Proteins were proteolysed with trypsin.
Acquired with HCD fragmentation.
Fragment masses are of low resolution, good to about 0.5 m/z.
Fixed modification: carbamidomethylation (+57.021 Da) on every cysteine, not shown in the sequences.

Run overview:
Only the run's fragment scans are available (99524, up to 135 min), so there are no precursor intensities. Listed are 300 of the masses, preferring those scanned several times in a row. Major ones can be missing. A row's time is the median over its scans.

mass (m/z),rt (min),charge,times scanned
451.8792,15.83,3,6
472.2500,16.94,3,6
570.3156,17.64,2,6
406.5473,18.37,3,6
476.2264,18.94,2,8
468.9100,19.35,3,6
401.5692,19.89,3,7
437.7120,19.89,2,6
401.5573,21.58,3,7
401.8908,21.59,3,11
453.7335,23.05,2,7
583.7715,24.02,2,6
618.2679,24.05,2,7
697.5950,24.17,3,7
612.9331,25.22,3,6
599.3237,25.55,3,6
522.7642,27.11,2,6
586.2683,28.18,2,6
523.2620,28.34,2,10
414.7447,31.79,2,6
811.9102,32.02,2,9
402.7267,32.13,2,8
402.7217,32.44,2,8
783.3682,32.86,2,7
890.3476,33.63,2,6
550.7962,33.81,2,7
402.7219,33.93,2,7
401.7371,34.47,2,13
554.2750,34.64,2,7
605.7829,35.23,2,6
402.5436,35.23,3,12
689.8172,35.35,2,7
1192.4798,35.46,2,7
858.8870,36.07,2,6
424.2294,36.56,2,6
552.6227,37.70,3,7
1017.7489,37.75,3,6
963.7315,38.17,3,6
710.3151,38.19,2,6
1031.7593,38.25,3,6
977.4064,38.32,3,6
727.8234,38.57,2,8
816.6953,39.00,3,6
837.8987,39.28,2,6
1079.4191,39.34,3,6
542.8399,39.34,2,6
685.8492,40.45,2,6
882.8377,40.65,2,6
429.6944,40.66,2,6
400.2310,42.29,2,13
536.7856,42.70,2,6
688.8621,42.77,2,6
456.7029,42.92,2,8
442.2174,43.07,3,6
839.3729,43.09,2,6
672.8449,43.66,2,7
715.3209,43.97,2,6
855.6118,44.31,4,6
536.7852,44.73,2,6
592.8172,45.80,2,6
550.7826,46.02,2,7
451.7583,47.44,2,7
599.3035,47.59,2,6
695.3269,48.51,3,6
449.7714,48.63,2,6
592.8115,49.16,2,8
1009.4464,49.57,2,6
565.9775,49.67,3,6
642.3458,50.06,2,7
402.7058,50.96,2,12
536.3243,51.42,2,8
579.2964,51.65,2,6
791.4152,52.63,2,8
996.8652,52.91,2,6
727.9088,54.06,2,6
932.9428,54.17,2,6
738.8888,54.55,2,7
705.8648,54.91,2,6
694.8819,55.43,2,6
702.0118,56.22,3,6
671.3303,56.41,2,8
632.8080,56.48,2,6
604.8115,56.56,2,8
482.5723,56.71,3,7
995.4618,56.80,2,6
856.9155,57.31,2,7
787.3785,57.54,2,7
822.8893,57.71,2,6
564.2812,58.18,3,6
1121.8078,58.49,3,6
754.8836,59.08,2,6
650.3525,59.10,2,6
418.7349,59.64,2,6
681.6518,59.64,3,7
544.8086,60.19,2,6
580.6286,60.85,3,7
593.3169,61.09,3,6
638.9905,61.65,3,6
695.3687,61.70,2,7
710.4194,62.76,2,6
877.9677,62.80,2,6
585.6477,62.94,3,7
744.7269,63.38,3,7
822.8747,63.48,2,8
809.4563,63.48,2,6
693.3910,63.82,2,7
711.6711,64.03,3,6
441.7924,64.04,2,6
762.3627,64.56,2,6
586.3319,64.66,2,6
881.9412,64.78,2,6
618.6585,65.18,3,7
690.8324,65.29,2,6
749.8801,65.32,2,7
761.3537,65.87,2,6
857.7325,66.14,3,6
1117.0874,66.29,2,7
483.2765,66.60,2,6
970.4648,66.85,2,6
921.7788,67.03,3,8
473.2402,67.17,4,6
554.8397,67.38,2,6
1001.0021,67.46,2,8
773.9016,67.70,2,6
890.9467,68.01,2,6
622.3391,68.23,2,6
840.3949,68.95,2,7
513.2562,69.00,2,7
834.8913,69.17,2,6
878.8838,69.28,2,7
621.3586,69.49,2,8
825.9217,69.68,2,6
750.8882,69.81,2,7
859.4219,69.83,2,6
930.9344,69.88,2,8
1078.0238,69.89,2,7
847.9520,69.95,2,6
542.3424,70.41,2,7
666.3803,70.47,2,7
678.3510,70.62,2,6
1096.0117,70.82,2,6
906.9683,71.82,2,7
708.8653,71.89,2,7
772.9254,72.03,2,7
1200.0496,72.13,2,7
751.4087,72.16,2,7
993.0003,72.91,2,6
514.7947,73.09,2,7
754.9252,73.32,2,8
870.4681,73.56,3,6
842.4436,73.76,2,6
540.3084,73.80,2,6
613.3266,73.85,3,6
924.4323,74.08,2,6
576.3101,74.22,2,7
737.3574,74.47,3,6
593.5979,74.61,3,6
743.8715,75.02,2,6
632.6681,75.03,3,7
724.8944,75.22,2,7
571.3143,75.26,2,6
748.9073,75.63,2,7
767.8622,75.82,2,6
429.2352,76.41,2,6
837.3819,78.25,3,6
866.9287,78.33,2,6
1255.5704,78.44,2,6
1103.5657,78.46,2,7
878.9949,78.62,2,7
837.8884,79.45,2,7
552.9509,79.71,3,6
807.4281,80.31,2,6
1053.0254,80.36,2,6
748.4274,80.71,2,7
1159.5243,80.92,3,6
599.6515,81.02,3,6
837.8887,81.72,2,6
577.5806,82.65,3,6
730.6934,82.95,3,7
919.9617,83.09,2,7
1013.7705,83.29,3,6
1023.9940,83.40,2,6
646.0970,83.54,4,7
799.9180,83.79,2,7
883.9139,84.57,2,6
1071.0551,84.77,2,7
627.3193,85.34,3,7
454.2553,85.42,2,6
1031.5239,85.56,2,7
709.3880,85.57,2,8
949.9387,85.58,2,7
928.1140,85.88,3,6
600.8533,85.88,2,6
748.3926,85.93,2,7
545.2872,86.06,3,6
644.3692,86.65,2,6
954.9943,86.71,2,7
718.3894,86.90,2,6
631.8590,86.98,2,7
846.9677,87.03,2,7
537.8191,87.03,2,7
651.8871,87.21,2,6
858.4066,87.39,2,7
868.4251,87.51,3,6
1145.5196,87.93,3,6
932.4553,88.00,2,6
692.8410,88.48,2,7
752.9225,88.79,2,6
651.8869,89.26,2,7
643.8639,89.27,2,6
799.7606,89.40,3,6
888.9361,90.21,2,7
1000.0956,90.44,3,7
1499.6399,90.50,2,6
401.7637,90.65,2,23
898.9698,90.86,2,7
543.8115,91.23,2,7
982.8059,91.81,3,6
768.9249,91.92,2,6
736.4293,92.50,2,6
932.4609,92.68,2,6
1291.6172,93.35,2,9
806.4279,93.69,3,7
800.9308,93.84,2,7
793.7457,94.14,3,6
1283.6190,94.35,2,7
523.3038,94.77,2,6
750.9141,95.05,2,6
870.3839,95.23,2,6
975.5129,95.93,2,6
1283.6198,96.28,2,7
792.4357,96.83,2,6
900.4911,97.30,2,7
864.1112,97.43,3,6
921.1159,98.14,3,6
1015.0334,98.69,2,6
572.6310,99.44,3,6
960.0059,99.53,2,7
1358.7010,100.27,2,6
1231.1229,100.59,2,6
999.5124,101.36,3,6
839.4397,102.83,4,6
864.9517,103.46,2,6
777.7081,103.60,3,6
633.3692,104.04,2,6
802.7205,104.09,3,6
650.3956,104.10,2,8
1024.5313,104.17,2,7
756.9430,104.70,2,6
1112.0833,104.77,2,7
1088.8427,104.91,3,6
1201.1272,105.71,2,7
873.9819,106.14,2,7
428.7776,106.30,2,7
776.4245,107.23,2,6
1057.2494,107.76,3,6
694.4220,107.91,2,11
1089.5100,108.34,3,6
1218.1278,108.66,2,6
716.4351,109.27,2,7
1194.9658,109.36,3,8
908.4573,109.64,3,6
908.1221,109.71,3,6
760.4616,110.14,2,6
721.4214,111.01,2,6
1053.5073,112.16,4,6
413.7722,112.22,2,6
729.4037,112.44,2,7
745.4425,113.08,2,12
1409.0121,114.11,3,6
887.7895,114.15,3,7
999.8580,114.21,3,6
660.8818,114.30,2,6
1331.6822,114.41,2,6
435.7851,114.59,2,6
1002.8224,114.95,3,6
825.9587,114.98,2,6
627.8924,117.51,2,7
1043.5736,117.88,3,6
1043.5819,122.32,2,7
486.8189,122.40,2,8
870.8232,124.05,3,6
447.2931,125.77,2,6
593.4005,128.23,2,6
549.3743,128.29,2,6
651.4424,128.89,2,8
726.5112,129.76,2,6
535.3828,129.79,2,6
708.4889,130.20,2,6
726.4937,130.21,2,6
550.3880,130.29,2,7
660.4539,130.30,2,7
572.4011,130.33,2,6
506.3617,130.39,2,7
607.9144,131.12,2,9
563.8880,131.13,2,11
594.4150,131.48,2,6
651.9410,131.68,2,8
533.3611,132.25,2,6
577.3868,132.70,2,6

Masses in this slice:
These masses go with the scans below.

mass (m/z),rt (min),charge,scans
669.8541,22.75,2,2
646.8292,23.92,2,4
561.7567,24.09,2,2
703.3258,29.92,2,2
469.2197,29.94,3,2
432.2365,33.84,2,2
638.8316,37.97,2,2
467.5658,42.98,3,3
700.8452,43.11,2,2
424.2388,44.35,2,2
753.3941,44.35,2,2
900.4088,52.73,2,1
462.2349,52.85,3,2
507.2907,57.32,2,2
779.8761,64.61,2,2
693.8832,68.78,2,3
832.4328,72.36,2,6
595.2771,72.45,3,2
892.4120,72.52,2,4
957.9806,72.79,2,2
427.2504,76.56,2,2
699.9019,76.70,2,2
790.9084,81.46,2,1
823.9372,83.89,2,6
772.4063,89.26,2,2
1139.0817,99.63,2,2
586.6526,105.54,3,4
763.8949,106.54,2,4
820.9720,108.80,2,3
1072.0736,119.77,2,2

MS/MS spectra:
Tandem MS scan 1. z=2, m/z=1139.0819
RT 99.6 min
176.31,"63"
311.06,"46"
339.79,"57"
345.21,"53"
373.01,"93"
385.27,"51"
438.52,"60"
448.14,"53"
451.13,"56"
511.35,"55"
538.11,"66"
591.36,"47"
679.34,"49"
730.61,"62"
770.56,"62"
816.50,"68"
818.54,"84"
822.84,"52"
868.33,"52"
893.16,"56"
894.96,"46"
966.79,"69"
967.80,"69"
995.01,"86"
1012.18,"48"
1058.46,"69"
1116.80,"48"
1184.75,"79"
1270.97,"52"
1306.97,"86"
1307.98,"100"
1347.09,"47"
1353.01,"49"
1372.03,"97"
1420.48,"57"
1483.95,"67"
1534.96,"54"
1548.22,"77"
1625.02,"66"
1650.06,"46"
Identified fragments:
345.21,y3
770.56,y8
966.79,y10
1184.75,y12
1483.95,y15
451.13,b4
Match: M[+15.9949]TDSNTQLSVM[+15.9949]APVGAALLGLR [0.90]

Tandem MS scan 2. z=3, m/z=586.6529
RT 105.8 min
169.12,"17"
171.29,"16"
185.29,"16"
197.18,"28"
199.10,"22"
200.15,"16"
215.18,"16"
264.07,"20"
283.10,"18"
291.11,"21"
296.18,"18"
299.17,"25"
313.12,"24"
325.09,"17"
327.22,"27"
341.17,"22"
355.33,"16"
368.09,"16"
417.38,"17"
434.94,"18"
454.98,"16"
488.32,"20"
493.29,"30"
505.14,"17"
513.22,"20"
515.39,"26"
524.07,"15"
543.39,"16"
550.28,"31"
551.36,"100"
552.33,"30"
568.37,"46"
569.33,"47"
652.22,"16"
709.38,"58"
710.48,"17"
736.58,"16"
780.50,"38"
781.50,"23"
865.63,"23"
Identified fragments:
652.22,y5
709.38,y6
355.33,y6++
780.50,y7
736.58,b7
865.63,b8
215.18,y2-NH3
710.48,y6 13C
781.50,y7 13C
Match: IIAPVIEELAGQYEGR [0.90]

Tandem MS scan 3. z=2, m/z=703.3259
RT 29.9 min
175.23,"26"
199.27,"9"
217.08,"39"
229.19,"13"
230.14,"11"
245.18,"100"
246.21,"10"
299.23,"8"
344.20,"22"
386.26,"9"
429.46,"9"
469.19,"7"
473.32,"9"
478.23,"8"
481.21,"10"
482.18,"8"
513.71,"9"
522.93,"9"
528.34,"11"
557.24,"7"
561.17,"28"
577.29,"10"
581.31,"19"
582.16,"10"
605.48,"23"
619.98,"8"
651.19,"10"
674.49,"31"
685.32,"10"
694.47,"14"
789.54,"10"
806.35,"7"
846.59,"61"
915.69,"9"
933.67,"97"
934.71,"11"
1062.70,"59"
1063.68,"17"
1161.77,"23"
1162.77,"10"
Identified fragments:
175.23,y1
561.17,y4
674.49,y5
789.54,y6
846.59,y7
933.67,y8
1062.70,y9
1161.77,y10
581.31,y10++
245.18,b2
344.20,b3
473.32,b4
522.93,y9-H2O++
217.08,a2
694.47,parent-H2O++
934.71,y8 13C
1063.68,y9 13C
1162.77,y10 13C
Match: DEVESGDIEKER [0.99]

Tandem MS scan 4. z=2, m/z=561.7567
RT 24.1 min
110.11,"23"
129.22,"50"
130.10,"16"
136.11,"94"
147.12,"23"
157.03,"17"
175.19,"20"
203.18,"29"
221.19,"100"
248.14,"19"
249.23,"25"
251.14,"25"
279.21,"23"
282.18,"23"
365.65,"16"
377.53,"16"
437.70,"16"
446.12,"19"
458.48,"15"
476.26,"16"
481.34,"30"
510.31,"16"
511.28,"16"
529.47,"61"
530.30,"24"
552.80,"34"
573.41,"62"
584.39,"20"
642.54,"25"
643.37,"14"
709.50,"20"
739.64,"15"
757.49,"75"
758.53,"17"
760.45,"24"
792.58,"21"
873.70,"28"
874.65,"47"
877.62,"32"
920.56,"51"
Identified fragments:
147.12,y1
248.14,y2
529.47,y5
642.54,y6
757.49,y7
920.56,y8
203.18,b2
481.34,b4
129.22,y1-H2O
511.28,y5-H2O
175.19,a2
552.80,parent-H2O++
110.11,H immonium
136.11,Y immonium
530.30,y5 13C
758.53,y7 13C
Match: SDYDLGSHTK [0.99]

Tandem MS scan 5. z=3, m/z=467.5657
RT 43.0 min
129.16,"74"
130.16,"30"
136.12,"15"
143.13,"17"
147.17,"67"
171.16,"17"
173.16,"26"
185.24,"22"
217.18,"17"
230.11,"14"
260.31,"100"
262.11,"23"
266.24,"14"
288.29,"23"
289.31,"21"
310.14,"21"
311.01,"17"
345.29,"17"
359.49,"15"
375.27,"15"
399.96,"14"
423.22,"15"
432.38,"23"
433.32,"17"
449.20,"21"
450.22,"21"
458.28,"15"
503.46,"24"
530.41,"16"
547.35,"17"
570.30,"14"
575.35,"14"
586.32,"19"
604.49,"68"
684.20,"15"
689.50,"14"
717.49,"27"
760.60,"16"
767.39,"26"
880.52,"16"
Identified fragments:
147.17,y1
260.31,y2
432.38,y4
503.46,y5
604.49,y6
717.49,y7
359.49,y7++
570.30,y11++
262.11,b2
547.35,b5
129.16,y1-H2O
880.52,b8-H2O
375.27,b3 or y3
Match: M[+15.9949]NIGDHITAGDIK [0.99]

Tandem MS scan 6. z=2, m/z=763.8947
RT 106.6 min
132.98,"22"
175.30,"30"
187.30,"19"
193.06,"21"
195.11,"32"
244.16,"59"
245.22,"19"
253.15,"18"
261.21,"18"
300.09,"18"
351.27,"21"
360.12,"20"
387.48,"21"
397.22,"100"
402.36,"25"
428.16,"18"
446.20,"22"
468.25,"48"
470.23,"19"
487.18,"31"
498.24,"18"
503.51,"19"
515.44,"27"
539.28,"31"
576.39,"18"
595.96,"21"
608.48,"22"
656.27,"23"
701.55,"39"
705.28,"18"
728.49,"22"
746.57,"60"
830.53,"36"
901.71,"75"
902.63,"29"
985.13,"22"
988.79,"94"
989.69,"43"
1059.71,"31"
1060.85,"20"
Identified fragments:
175.30,y1
402.36,y4
515.44,y5
701.55,y7
830.53,y8
901.71,y9
988.79,y10
1059.71,y11
397.22,b4
468.25,b5
539.28,b6
608.48,b7-H2O
902.63,y9 13C
989.69,y10 13C
1060.85,y11 13C
Match: [-17.0265]-QGLDAASAESVLGGLR [0.99]

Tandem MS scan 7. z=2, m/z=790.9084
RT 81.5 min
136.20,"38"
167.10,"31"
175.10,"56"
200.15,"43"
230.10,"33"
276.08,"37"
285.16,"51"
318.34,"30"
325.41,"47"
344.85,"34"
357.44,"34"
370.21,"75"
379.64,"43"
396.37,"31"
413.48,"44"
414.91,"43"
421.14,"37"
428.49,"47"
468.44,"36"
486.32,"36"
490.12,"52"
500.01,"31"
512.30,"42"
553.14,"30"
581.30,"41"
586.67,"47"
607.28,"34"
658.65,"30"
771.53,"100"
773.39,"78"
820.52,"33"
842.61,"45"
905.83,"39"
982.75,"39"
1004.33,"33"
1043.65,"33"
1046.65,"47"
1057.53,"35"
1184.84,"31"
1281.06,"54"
Identified fragments:
175.10,y1
486.32,y4
771.53,y7
842.61,y8
1046.65,y10
200.15,b2
468.44,y4-H2O
370.21,b4-H2O
Match: AQTSFGM[+15.9949]AAVDVIVR [0.99]

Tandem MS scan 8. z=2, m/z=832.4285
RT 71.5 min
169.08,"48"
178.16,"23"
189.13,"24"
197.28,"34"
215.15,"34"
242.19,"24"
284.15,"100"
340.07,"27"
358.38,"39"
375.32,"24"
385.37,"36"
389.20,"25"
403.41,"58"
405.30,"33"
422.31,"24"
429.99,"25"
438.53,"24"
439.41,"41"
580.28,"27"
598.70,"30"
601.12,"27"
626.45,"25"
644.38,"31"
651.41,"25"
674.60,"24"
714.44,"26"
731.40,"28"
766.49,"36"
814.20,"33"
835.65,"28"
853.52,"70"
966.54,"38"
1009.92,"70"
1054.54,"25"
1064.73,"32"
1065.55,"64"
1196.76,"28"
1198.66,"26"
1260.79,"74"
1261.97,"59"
Identified fragments:
389.20,y3
651.41,y5
766.49,y6
853.52,y7
966.54,y8
1065.55,y9
189.13,b2
403.41,b4
385.37,b4-H2O
375.32,a4
Match: STLTPVVISN[+0.9840]M[+15.9949]DEIK [0.98]

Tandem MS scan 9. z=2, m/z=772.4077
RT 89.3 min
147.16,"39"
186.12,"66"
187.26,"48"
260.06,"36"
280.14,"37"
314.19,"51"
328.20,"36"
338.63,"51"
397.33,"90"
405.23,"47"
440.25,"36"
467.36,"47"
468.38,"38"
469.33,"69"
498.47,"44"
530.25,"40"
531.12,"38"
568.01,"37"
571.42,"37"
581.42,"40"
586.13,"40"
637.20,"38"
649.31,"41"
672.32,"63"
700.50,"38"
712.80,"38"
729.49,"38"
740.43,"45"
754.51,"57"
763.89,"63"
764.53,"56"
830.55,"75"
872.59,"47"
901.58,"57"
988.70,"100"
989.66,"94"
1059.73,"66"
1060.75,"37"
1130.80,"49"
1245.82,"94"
Relative to scan 6, the neutral mass is about 17.03 Da heavier. Recurring here: that scan's y8, y9, y10 and y11.
Identified fragments:
830.55,y8
901.58,y9
988.70,y10
1059.73,y11
1130.80,y12
1245.82,y13
186.12,b2
397.33,b4-NH3
467.36,b5-H2O
763.89,parent-H2O++
1060.75,y11 13C
Match: QGLDAASAESVLGGLR [0.90]

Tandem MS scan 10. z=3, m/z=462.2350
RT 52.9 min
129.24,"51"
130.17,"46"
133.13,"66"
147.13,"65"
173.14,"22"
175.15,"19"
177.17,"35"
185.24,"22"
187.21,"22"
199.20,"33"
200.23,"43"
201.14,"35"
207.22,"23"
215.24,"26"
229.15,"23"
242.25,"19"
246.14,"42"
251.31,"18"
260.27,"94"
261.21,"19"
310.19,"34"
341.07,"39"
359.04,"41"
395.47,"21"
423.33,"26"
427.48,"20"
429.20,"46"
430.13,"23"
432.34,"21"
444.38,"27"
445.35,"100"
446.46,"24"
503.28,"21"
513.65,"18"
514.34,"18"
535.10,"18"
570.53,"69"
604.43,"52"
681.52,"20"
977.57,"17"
Against scan 5, this peptide measures about 15.99 Da lighter. The peaks in common include scan 5's y1, y2, y4, y5, y6 and y11++. Shifted by that mass: scan 5's b2 to 246.14.
Identified fragments:
147.13,y1
260.27,y2
432.34,y4
503.28,y5
604.43,y6
513.65,y10++
570.53,y11++
246.14,b2
129.24,y1-H2O
242.25,y2-H2O
229.15,b2-NH3
359.04,y7++ or b3
Match: MNIGDHITAGDIK [0.99]

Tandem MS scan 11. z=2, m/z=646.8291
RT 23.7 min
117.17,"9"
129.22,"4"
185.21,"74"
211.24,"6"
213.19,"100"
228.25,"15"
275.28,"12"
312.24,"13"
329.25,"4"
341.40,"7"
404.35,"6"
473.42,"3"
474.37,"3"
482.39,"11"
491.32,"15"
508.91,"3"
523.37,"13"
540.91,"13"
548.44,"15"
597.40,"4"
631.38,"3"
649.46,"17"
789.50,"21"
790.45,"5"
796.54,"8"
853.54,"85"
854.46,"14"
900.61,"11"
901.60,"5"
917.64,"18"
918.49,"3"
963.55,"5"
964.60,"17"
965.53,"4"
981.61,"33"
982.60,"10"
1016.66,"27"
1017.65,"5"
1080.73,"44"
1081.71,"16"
Identified fragments:
275.28,y3
404.35,y4
548.44,y6
649.46,y7
796.54,y8
853.54,y9
981.61,y10
1080.73,y11
540.91,y11++
597.40,y12++
213.19,b2
312.24,b3
129.22,y1-H2O
473.42,y5-H2O
474.37,y5-NH3
631.38,y7-H2O
963.55,y10-H2O
964.60,y10-NH3
482.39,y10-H2O++
185.21,a2
491.32,y5 or y10++
854.46,y9 13C
965.53,y10-NH3 13C
982.60,y10 13C
1081.71,y11 13C
Match: VIVQGM[+15.9949]TGSEGAK [0.99]

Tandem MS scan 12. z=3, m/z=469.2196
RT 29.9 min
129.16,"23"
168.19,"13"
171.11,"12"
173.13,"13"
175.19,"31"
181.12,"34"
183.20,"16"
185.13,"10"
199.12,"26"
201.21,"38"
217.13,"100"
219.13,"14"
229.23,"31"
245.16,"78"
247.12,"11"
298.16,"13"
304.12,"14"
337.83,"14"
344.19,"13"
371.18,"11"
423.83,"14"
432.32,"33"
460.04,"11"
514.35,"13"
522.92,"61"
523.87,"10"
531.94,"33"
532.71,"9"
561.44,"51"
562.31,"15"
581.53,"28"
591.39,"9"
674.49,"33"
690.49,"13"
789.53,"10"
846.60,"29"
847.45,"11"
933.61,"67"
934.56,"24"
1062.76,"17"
Same neutral mass as scan 3, at another charge and at about the same time. Recurring here: that scan's b3, y1, y4, y5, y6, y7, y8 and y10++.
Identified fragments:
175.19,y1
304.12,y2
432.32,y3
561.44,y4
674.49,y5
337.83,y5++
789.53,y6
846.60,y7
933.61,y8
531.94,y9++
581.53,y10++
245.16,b2
344.19,b3
522.92,y9-H2O++
217.13,a2
562.31,y4 13C
847.45,y7 13C
934.56,y8 13C
Match: DEVESGDIEKER [0.99]

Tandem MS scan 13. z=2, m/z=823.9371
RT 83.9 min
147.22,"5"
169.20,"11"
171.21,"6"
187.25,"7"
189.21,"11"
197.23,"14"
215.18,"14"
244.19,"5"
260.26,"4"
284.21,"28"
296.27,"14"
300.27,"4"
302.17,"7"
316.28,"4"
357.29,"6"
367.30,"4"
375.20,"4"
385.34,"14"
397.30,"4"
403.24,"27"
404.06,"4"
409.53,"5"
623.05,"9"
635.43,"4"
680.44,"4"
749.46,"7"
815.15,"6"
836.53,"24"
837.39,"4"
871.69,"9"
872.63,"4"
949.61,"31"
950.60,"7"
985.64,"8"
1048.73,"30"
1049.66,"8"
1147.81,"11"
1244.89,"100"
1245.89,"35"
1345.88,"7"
Relative to scan 8, the neutral mass is about 16.98 Da lighter. The peaks in common include scan 8's b2 and b4. Moved by the same mass: that scan's y6 to 749.46, y7 to 836.53, y8 to 949.61, y9 to 1048.73.
Identified fragments:
147.22,y1
260.26,y2
635.43,y5
749.46,y6
836.53,y7
949.61,y8
1048.73,y9
1147.81,y10
1244.89,y11
623.05,y11++
1345.88,y12
189.21,b2
302.17,b3
403.24,b4
171.21,b2-H2O
284.21,b3-H2O
385.34,b4-H2O
680.44,b7-H2O
375.20,a4
815.15,parent-H2O++
404.06,b4 13C
837.39,y7 13C
950.60,y8 13C
1049.66,y9 13C
1245.89,y11 13C
Match: STLTPVVISNMDEIK [0.99]

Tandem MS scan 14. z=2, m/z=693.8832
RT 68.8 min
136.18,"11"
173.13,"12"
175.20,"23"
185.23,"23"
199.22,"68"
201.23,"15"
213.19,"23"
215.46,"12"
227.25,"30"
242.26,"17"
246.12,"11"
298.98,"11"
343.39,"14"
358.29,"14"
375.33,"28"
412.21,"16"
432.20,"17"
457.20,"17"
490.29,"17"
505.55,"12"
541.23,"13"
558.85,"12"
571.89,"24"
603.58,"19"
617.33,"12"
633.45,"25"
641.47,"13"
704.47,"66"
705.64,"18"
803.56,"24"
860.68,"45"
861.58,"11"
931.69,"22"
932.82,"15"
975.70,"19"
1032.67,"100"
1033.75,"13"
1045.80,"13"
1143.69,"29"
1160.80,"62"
Identified fragments:
175.20,y1
246.12,y2
633.45,y7
803.56,y9
1045.80,y11
213.19,b2
641.47,b6
185.23,a2
Match: VIELQ[+0.9840]GIAGTSAAR [0.85]

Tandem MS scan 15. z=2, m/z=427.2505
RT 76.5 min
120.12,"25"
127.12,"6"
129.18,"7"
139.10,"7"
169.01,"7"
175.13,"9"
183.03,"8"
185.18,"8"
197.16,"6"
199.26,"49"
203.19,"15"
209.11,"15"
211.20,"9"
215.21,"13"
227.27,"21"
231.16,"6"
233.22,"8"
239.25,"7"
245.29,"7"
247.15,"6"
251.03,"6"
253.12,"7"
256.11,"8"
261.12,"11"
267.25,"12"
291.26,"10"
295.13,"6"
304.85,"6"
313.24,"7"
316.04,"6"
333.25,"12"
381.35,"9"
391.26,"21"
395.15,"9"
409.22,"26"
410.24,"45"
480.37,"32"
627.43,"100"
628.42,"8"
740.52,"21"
Identified fragments:
175.13,y1
333.25,y3
480.37,y4
627.43,y5
740.52,y6
227.27,b2
215.21,y2-NH3
209.11,b2-H2O
199.26,a2
120.12,F immonium
628.42,y5 13C
Match: ILFFTGR [0.90]

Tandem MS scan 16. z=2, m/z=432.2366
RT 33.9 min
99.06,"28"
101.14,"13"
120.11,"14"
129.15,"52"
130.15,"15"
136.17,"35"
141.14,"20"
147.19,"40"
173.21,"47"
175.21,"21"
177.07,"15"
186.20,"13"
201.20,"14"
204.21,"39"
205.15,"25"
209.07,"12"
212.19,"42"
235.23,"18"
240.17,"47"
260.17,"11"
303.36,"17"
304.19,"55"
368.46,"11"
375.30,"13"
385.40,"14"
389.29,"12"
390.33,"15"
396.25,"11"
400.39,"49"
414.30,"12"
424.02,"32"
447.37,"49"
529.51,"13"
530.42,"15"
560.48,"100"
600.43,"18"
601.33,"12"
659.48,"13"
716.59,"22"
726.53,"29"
Identified fragments:
147.19,y1
204.21,y2
303.36,y3
390.33,y4
447.37,y5
560.48,y6
659.48,y7
716.59,y8
205.15,b2
304.19,b3
129.15,y1-H2O
186.20,y2-H2O
120.11,a1
177.07,a2
389.29,a4
Match: M[+15.9949]GVLGSVGK [0.99]

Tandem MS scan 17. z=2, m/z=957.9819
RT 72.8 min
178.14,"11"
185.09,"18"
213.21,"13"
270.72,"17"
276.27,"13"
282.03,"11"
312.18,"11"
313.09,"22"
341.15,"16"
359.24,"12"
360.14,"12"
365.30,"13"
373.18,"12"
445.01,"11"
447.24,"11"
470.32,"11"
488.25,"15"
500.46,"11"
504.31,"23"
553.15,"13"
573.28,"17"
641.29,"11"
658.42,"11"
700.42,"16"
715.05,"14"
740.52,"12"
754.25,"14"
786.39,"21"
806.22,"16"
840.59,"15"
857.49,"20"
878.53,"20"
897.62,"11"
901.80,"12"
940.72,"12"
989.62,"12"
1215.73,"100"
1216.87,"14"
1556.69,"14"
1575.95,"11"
Identified fragments:
359.24,y3
658.42,y6
989.62,y9
1215.73,y11
213.21,b2
341.15,b4
470.32,b5
700.42,b7
1556.69,b15
185.09,a2
1216.87,y11 13C
Match: VLGAEDDPETETEAVIVK [0.90]

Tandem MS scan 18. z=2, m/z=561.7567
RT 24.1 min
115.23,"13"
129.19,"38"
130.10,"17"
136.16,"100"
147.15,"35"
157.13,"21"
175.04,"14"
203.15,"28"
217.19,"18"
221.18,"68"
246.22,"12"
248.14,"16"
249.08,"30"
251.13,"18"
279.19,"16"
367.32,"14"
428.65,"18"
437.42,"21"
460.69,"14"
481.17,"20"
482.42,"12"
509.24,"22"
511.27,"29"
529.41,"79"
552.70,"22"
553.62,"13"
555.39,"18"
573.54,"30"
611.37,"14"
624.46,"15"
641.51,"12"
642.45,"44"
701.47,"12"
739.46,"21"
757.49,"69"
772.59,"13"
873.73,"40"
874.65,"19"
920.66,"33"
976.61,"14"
Same precursor as scan 4 and at about the same time. Shared peaks include scan 4's b2, b4, y1, y2, y5, y6, y7 and y8.
Identified fragments:
147.15,y1
248.14,y2
529.41,y5
642.45,y6
757.49,y7
920.66,y8
203.15,b2
481.17,b4
976.61,b9
129.19,y1-H2O
367.32,y3-H2O
624.46,y6-H2O
739.46,y7-H2O
175.04,a2
552.70,parent-H2O++
136.16,Y immonium
Match: SDYDLGSHTK [0.99]

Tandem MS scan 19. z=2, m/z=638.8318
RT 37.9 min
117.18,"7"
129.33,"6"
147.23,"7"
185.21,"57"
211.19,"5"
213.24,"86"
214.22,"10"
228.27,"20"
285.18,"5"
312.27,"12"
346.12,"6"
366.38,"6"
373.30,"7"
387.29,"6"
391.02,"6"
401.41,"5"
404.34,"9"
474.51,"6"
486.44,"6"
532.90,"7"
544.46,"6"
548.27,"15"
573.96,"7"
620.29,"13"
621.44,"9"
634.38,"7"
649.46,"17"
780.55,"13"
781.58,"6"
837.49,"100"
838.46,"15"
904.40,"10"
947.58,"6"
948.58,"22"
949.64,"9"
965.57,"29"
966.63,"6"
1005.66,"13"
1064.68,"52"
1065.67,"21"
Compared with scan 11, this peptide measures about 15.99 Da lighter. The peaks in common include scan 11's b2, b3, y4, y6 and y7. Moved by the same mass, divided by the ion's charge: scan 11's y8 to 780.55, y9 to 837.49, y10 to 965.57, y11 to 1064.68, y11++ to 532.90.
Identified fragments:
147.23,y1
404.34,y4
548.27,y6
649.46,y7
780.55,y8
391.02,y8++
837.49,y9
965.57,y10
1064.68,y11
532.90,y11++
213.24,b2
312.27,b3
387.29,y4-NH3
947.58,y10-H2O
948.58,y10-NH3
185.21,a2
781.58,y8 13C
838.46,y9 13C
949.64,y10-NH3 13C
966.63,y10 13C
1065.67,y11 13C
Match: VIVQGMTGSEGAK [0.99]

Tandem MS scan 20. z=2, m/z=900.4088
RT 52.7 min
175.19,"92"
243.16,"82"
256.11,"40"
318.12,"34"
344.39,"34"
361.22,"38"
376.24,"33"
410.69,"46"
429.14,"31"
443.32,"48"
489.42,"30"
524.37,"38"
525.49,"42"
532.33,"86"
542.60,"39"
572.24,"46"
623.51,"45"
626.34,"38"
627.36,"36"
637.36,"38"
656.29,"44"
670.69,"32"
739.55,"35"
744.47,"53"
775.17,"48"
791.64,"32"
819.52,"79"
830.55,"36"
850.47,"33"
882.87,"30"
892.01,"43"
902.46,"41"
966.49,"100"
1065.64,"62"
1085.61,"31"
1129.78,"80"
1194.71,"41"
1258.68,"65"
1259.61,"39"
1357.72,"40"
Identified fragments:
175.19,y1
532.33,y4
819.52,y7
966.49,y8
1129.78,y9
1258.68,y10
1357.72,y11
443.32,b4
524.37,b5-H2O
1259.61,y10 13C
Match: VTNQVEYM[+15.9949]TADIEDR [0.99]

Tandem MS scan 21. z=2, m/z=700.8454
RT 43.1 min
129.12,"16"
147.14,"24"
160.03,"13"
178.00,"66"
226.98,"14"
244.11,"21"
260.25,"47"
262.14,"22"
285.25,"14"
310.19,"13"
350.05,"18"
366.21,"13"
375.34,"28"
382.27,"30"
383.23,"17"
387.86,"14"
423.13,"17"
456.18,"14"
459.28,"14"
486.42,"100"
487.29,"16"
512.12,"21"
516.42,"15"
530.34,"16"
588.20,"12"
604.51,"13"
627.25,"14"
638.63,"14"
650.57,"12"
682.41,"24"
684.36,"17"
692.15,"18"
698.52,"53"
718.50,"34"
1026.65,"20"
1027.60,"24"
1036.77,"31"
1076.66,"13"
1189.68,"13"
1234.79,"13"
The same neutral mass as scan 5, in a different charge state and at about the same time. The peaks in common include scan 5's b2, y1, y2 and y6.
Identified fragments:
147.14,y1
260.25,y2
604.51,y6
1026.65,y10
262.14,b2
684.36,b6
129.12,y1-H2O
486.42,y5-NH3
244.11,b2-H2O
530.34,b5-NH3
375.34,y3 or b3
692.15,parent-H2O++
487.29,y5-NH3 13C
Match: M[+15.9949]NIGDHITAGDIK [0.99]

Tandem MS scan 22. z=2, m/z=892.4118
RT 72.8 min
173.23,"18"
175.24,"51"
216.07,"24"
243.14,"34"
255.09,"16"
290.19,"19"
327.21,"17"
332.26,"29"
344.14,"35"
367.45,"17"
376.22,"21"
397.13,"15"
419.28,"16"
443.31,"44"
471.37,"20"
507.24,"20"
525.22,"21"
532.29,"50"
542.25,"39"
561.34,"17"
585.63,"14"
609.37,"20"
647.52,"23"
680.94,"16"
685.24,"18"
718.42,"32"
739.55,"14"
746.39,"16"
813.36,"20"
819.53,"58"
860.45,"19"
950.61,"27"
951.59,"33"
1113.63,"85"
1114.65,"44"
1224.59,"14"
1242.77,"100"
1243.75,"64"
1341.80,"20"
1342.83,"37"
Compared with scan 20, this peptide measures about 15.99 Da lighter. The peaks in common include that scan's b4, y1, y4 and y7. Moved by the same mass: that scan's y8 to 950.61, y9 to 1113.63, y10 to 1242.77, y11 to 1341.80.
Identified fragments:
175.24,y1
290.19,y2
419.28,y3
532.29,y4
647.52,y5
718.42,y6
819.53,y7
950.61,y8
1113.63,y9
1242.77,y10
1341.80,y11
443.31,b4
542.25,b5
525.22,b5-NH3
173.23,a2
1224.59,y10-H2O or a11
1114.65,y9 13C
1243.75,y10 13C
Match: VTNQVEYMTADIEDR [0.99]

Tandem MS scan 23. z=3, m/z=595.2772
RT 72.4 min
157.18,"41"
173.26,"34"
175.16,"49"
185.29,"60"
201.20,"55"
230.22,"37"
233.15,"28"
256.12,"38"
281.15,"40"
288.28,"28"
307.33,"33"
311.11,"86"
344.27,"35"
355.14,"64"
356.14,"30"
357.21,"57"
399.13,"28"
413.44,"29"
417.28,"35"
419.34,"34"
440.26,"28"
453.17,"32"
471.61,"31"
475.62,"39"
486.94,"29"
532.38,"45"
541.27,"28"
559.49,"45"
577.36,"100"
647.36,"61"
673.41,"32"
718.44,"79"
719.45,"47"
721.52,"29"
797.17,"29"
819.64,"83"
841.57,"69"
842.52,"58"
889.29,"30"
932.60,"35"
Same neutral mass as scan 22, at another charge and at about the same time. Shared peaks include scan 22's y1, y3, y4, y5 and y6.
Identified fragments:
175.16,y1
419.34,y3
532.38,y4
647.36,y5
718.44,y6
475.62,y8++
201.20,b2
157.18,y1-H2O
173.26,a2
719.45,y6 13C
Match: VTNQVEYMTADIEDR [0.99]

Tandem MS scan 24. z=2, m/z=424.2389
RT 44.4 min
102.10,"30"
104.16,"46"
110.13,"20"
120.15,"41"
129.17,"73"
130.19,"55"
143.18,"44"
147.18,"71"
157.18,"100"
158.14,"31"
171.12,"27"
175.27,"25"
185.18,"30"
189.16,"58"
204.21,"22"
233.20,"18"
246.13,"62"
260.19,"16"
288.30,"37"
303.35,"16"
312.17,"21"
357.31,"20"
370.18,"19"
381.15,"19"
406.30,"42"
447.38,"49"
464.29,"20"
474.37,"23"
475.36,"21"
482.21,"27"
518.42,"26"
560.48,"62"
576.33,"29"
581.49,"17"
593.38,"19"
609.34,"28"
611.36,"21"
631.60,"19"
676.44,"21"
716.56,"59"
Relative to scan 16, the neutral mass is about 16.00 Da lighter. Recurring here: that scan's y1, y2, y3, y5, y6 and y8. Shifted by that mass: scan 16's b2 to 189.16, b3 to 288.30.
Identified fragments:
147.18,y1
204.21,y2
303.35,y3
447.38,y5
560.48,y6
716.56,y8
189.16,b2
288.30,b3
129.17,y1-H2O
171.12,b2-H2O
260.19,a3
Match: MGVLGSVGK [0.99]

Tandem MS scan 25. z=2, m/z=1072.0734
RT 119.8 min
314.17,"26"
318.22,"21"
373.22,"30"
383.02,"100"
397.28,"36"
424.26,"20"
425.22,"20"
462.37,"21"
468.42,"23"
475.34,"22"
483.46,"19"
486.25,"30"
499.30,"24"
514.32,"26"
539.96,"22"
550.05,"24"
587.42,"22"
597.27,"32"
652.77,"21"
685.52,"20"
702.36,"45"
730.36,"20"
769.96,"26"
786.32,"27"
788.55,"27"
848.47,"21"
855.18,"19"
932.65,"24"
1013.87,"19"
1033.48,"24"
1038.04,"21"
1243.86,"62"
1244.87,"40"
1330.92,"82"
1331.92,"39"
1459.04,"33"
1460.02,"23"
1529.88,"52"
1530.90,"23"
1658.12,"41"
Identified fragments:
587.42,y5
702.36,y6
1033.48,y9
1243.86,y11
1330.92,y12
1459.04,y13
730.36,y13++
1529.88,y14
1658.12,y15
373.22,b4
486.25,b5
685.52,b7
468.42,b5-H2O
597.27,b6-NH3
1244.87,y11 13C
1331.92,y12 13C
1460.02,y13 13C
1530.90,y14 13C
Match: TAAELQAQSPLALFDELGLR [0.90]

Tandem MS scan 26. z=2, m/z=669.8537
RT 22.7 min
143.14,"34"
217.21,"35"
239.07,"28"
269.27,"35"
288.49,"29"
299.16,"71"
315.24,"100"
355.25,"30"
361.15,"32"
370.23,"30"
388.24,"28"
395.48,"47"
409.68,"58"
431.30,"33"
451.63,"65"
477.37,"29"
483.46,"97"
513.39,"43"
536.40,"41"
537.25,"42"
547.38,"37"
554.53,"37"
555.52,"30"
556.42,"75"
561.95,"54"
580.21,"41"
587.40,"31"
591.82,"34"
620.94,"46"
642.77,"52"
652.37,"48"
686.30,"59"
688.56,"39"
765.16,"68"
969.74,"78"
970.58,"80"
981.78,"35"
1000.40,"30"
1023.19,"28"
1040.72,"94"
Identified fragments:
315.24,y3
483.46,y5
554.53,y6
969.74,y10
1040.72,y11
299.16,b3
370.23,b4
556.42,b6
536.40,y6-H2O
143.14,a2
Match: VAQAADTQAPAPAK [0.90]

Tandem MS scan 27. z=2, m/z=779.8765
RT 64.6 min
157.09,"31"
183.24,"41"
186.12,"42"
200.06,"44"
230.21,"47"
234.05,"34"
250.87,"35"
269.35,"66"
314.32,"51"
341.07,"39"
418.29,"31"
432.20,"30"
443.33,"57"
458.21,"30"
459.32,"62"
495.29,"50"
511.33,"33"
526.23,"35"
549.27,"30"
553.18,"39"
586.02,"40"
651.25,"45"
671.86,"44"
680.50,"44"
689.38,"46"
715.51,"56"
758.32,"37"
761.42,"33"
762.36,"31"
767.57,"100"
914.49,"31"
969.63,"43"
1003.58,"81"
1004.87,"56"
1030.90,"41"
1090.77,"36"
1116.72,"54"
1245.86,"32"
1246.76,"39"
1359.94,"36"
Identified fragments:
459.32,y4
689.38,y6
1003.58,y9
1116.72,y10
1245.86,y11
186.12,b2
314.32,b4
443.33,b5
Match: NAGAEISNLDDLGNR [0.90]

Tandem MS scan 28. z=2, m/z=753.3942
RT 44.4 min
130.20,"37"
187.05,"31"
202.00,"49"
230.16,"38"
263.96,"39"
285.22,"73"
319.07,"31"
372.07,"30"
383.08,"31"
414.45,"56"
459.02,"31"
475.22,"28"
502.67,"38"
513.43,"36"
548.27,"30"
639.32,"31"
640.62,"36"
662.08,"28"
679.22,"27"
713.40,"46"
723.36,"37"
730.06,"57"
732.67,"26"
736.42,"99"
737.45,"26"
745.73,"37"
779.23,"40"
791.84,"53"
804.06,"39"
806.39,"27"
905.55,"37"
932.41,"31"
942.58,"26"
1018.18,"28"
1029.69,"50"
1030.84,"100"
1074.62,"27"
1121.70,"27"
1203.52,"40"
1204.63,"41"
Identified fragments:
548.27,y6
932.41,y10
1029.69,y11
1203.52,y13
202.00,b2
372.07,b4-H2O
459.02,b5-H2O
Match: NSTSSPTIAVTAATGK [0.90]

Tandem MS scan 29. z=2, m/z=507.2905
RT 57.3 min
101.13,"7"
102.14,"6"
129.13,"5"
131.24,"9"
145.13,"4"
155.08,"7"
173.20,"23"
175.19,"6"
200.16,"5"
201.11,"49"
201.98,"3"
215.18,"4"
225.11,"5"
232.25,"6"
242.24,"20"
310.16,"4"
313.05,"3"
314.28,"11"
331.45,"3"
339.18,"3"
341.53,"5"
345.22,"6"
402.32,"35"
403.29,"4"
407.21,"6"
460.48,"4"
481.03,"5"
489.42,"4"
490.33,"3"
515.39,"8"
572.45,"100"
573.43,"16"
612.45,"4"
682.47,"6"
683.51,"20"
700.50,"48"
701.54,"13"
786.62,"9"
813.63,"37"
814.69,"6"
Identified fragments:
175.19,y1
232.25,y2
345.22,y3
402.32,y4
515.39,y5
572.45,y6
700.50,y7
813.63,y8
201.11,b2
314.28,b3
612.45,b6
215.18,y2-NH3
682.47,y7-H2O
683.51,y7-NH3
173.20,a2
403.29,y4 13C
573.43,y6 13C
701.54,y7 13C
814.69,y8 13C
Match: AELQGLGLGR [0.99]

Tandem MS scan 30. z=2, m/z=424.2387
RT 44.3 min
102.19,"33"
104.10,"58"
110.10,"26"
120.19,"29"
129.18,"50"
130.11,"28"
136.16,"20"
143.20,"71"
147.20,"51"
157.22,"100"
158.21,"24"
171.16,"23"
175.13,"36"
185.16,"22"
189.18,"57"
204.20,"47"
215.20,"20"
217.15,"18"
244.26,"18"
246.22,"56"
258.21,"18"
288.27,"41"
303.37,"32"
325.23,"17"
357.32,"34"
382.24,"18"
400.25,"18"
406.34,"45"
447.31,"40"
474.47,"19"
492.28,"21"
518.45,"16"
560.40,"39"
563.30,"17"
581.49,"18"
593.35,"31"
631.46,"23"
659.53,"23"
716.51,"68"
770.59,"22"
The same precursor as scan 24 and at about the same time. Recurring here: that scan's b2, b3, y1, y2, y3, y5, y6 and y8.
Identified fragments:
147.20,y1
204.20,y2
303.37,y3
447.31,y5
560.40,y6
659.53,y7
716.51,y8
189.18,b2
288.27,b3
129.18,y1-H2O
215.20,y5-H2O++
171.16,b2-H2O
Match: MGVLGSVGK [0.99]

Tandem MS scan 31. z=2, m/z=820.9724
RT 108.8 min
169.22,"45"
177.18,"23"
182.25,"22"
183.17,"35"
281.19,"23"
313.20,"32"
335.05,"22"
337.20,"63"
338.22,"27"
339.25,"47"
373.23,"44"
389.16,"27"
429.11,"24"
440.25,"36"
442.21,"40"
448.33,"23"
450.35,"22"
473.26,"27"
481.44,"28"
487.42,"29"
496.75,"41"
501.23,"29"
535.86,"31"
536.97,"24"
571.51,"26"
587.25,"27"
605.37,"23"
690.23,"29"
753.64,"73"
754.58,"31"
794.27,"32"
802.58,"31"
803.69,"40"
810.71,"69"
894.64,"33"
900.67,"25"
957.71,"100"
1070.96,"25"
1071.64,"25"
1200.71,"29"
Identified fragments:
753.64,y7
810.71,y8
957.71,y9
1070.96,y10
535.86,y10++
313.20,b3
442.21,b4
571.51,b5
440.25,y4-H2O
754.58,y7 13C
Match: LAQEEIFGPVVAVLR [0.90]

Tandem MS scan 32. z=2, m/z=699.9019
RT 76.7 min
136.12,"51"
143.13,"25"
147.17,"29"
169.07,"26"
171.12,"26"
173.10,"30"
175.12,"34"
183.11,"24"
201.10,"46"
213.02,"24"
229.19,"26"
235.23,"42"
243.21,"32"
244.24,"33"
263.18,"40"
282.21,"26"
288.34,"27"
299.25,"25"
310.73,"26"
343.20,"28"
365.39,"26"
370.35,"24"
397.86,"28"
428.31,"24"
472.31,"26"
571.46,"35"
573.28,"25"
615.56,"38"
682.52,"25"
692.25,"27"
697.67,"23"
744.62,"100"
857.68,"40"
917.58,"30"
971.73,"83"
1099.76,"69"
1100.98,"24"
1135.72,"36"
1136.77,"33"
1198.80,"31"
Identified fragments:
175.12,y1
288.34,y2
615.56,y5
744.62,y6
857.68,y7
971.73,y8
1099.76,y9
1198.80,y10
428.31,b4
183.11,b2-H2O
282.21,b3-H2O
Match: VTVQNLEVVEIR [0.99]

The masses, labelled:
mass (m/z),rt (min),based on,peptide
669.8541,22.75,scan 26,VAQAADTQAPAPAK
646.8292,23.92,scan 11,VIVQGM[+15.9949]TGSEGAK
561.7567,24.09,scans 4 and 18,SDYDLGSHTK
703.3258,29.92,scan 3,DEVESGDIEKER
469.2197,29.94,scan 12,DEVESGDIEKER
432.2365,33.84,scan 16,M[+15.9949]GVLGSVGK
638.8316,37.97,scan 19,VIVQGMTGSEGAK
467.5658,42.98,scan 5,M[+15.9949]NIGDHITAGDIK
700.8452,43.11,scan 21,M[+15.9949]NIGDHITAGDIK
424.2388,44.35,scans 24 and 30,MGVLGSVGK
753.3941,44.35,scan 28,NSTSSPTIAVTAATGK
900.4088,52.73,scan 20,VTNQVEYM[+15.9949]TADIEDR
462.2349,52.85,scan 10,MNIGDHITAGDIK
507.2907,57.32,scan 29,AELQGLGLGR
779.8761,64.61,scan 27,NAGAEISNLDDLGNR
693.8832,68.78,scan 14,VIELQ[+0.9840]GIAGTSAAR
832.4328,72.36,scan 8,STLTPVVISN[+0.9840]M[+15.9949]DEIK
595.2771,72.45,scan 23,VTNQVEYMTADIEDR
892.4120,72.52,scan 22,VTNQVEYMTADIEDR
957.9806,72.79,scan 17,VLGAEDDPETETEAVIVK
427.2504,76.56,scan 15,ILFFTGR
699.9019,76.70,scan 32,VTVQNLEVVEIR
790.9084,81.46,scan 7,AQTSFGM[+15.9949]AAVDVIVR
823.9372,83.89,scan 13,STLTPVVISNMDEIK
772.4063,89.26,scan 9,QGLDAASAESVLGGLR
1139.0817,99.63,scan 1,M[+15.9949]TDSNTQLSVM[+15.9949]APVGAALLGLR
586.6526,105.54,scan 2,IIAPVIEELAGQYEGR
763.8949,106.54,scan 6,[-17.0265]-QGLDAASAESVLGGLR
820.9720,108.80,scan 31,LAQEEIFGPVVAVLR
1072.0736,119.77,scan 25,TAAELQAQSPLALFDELGLR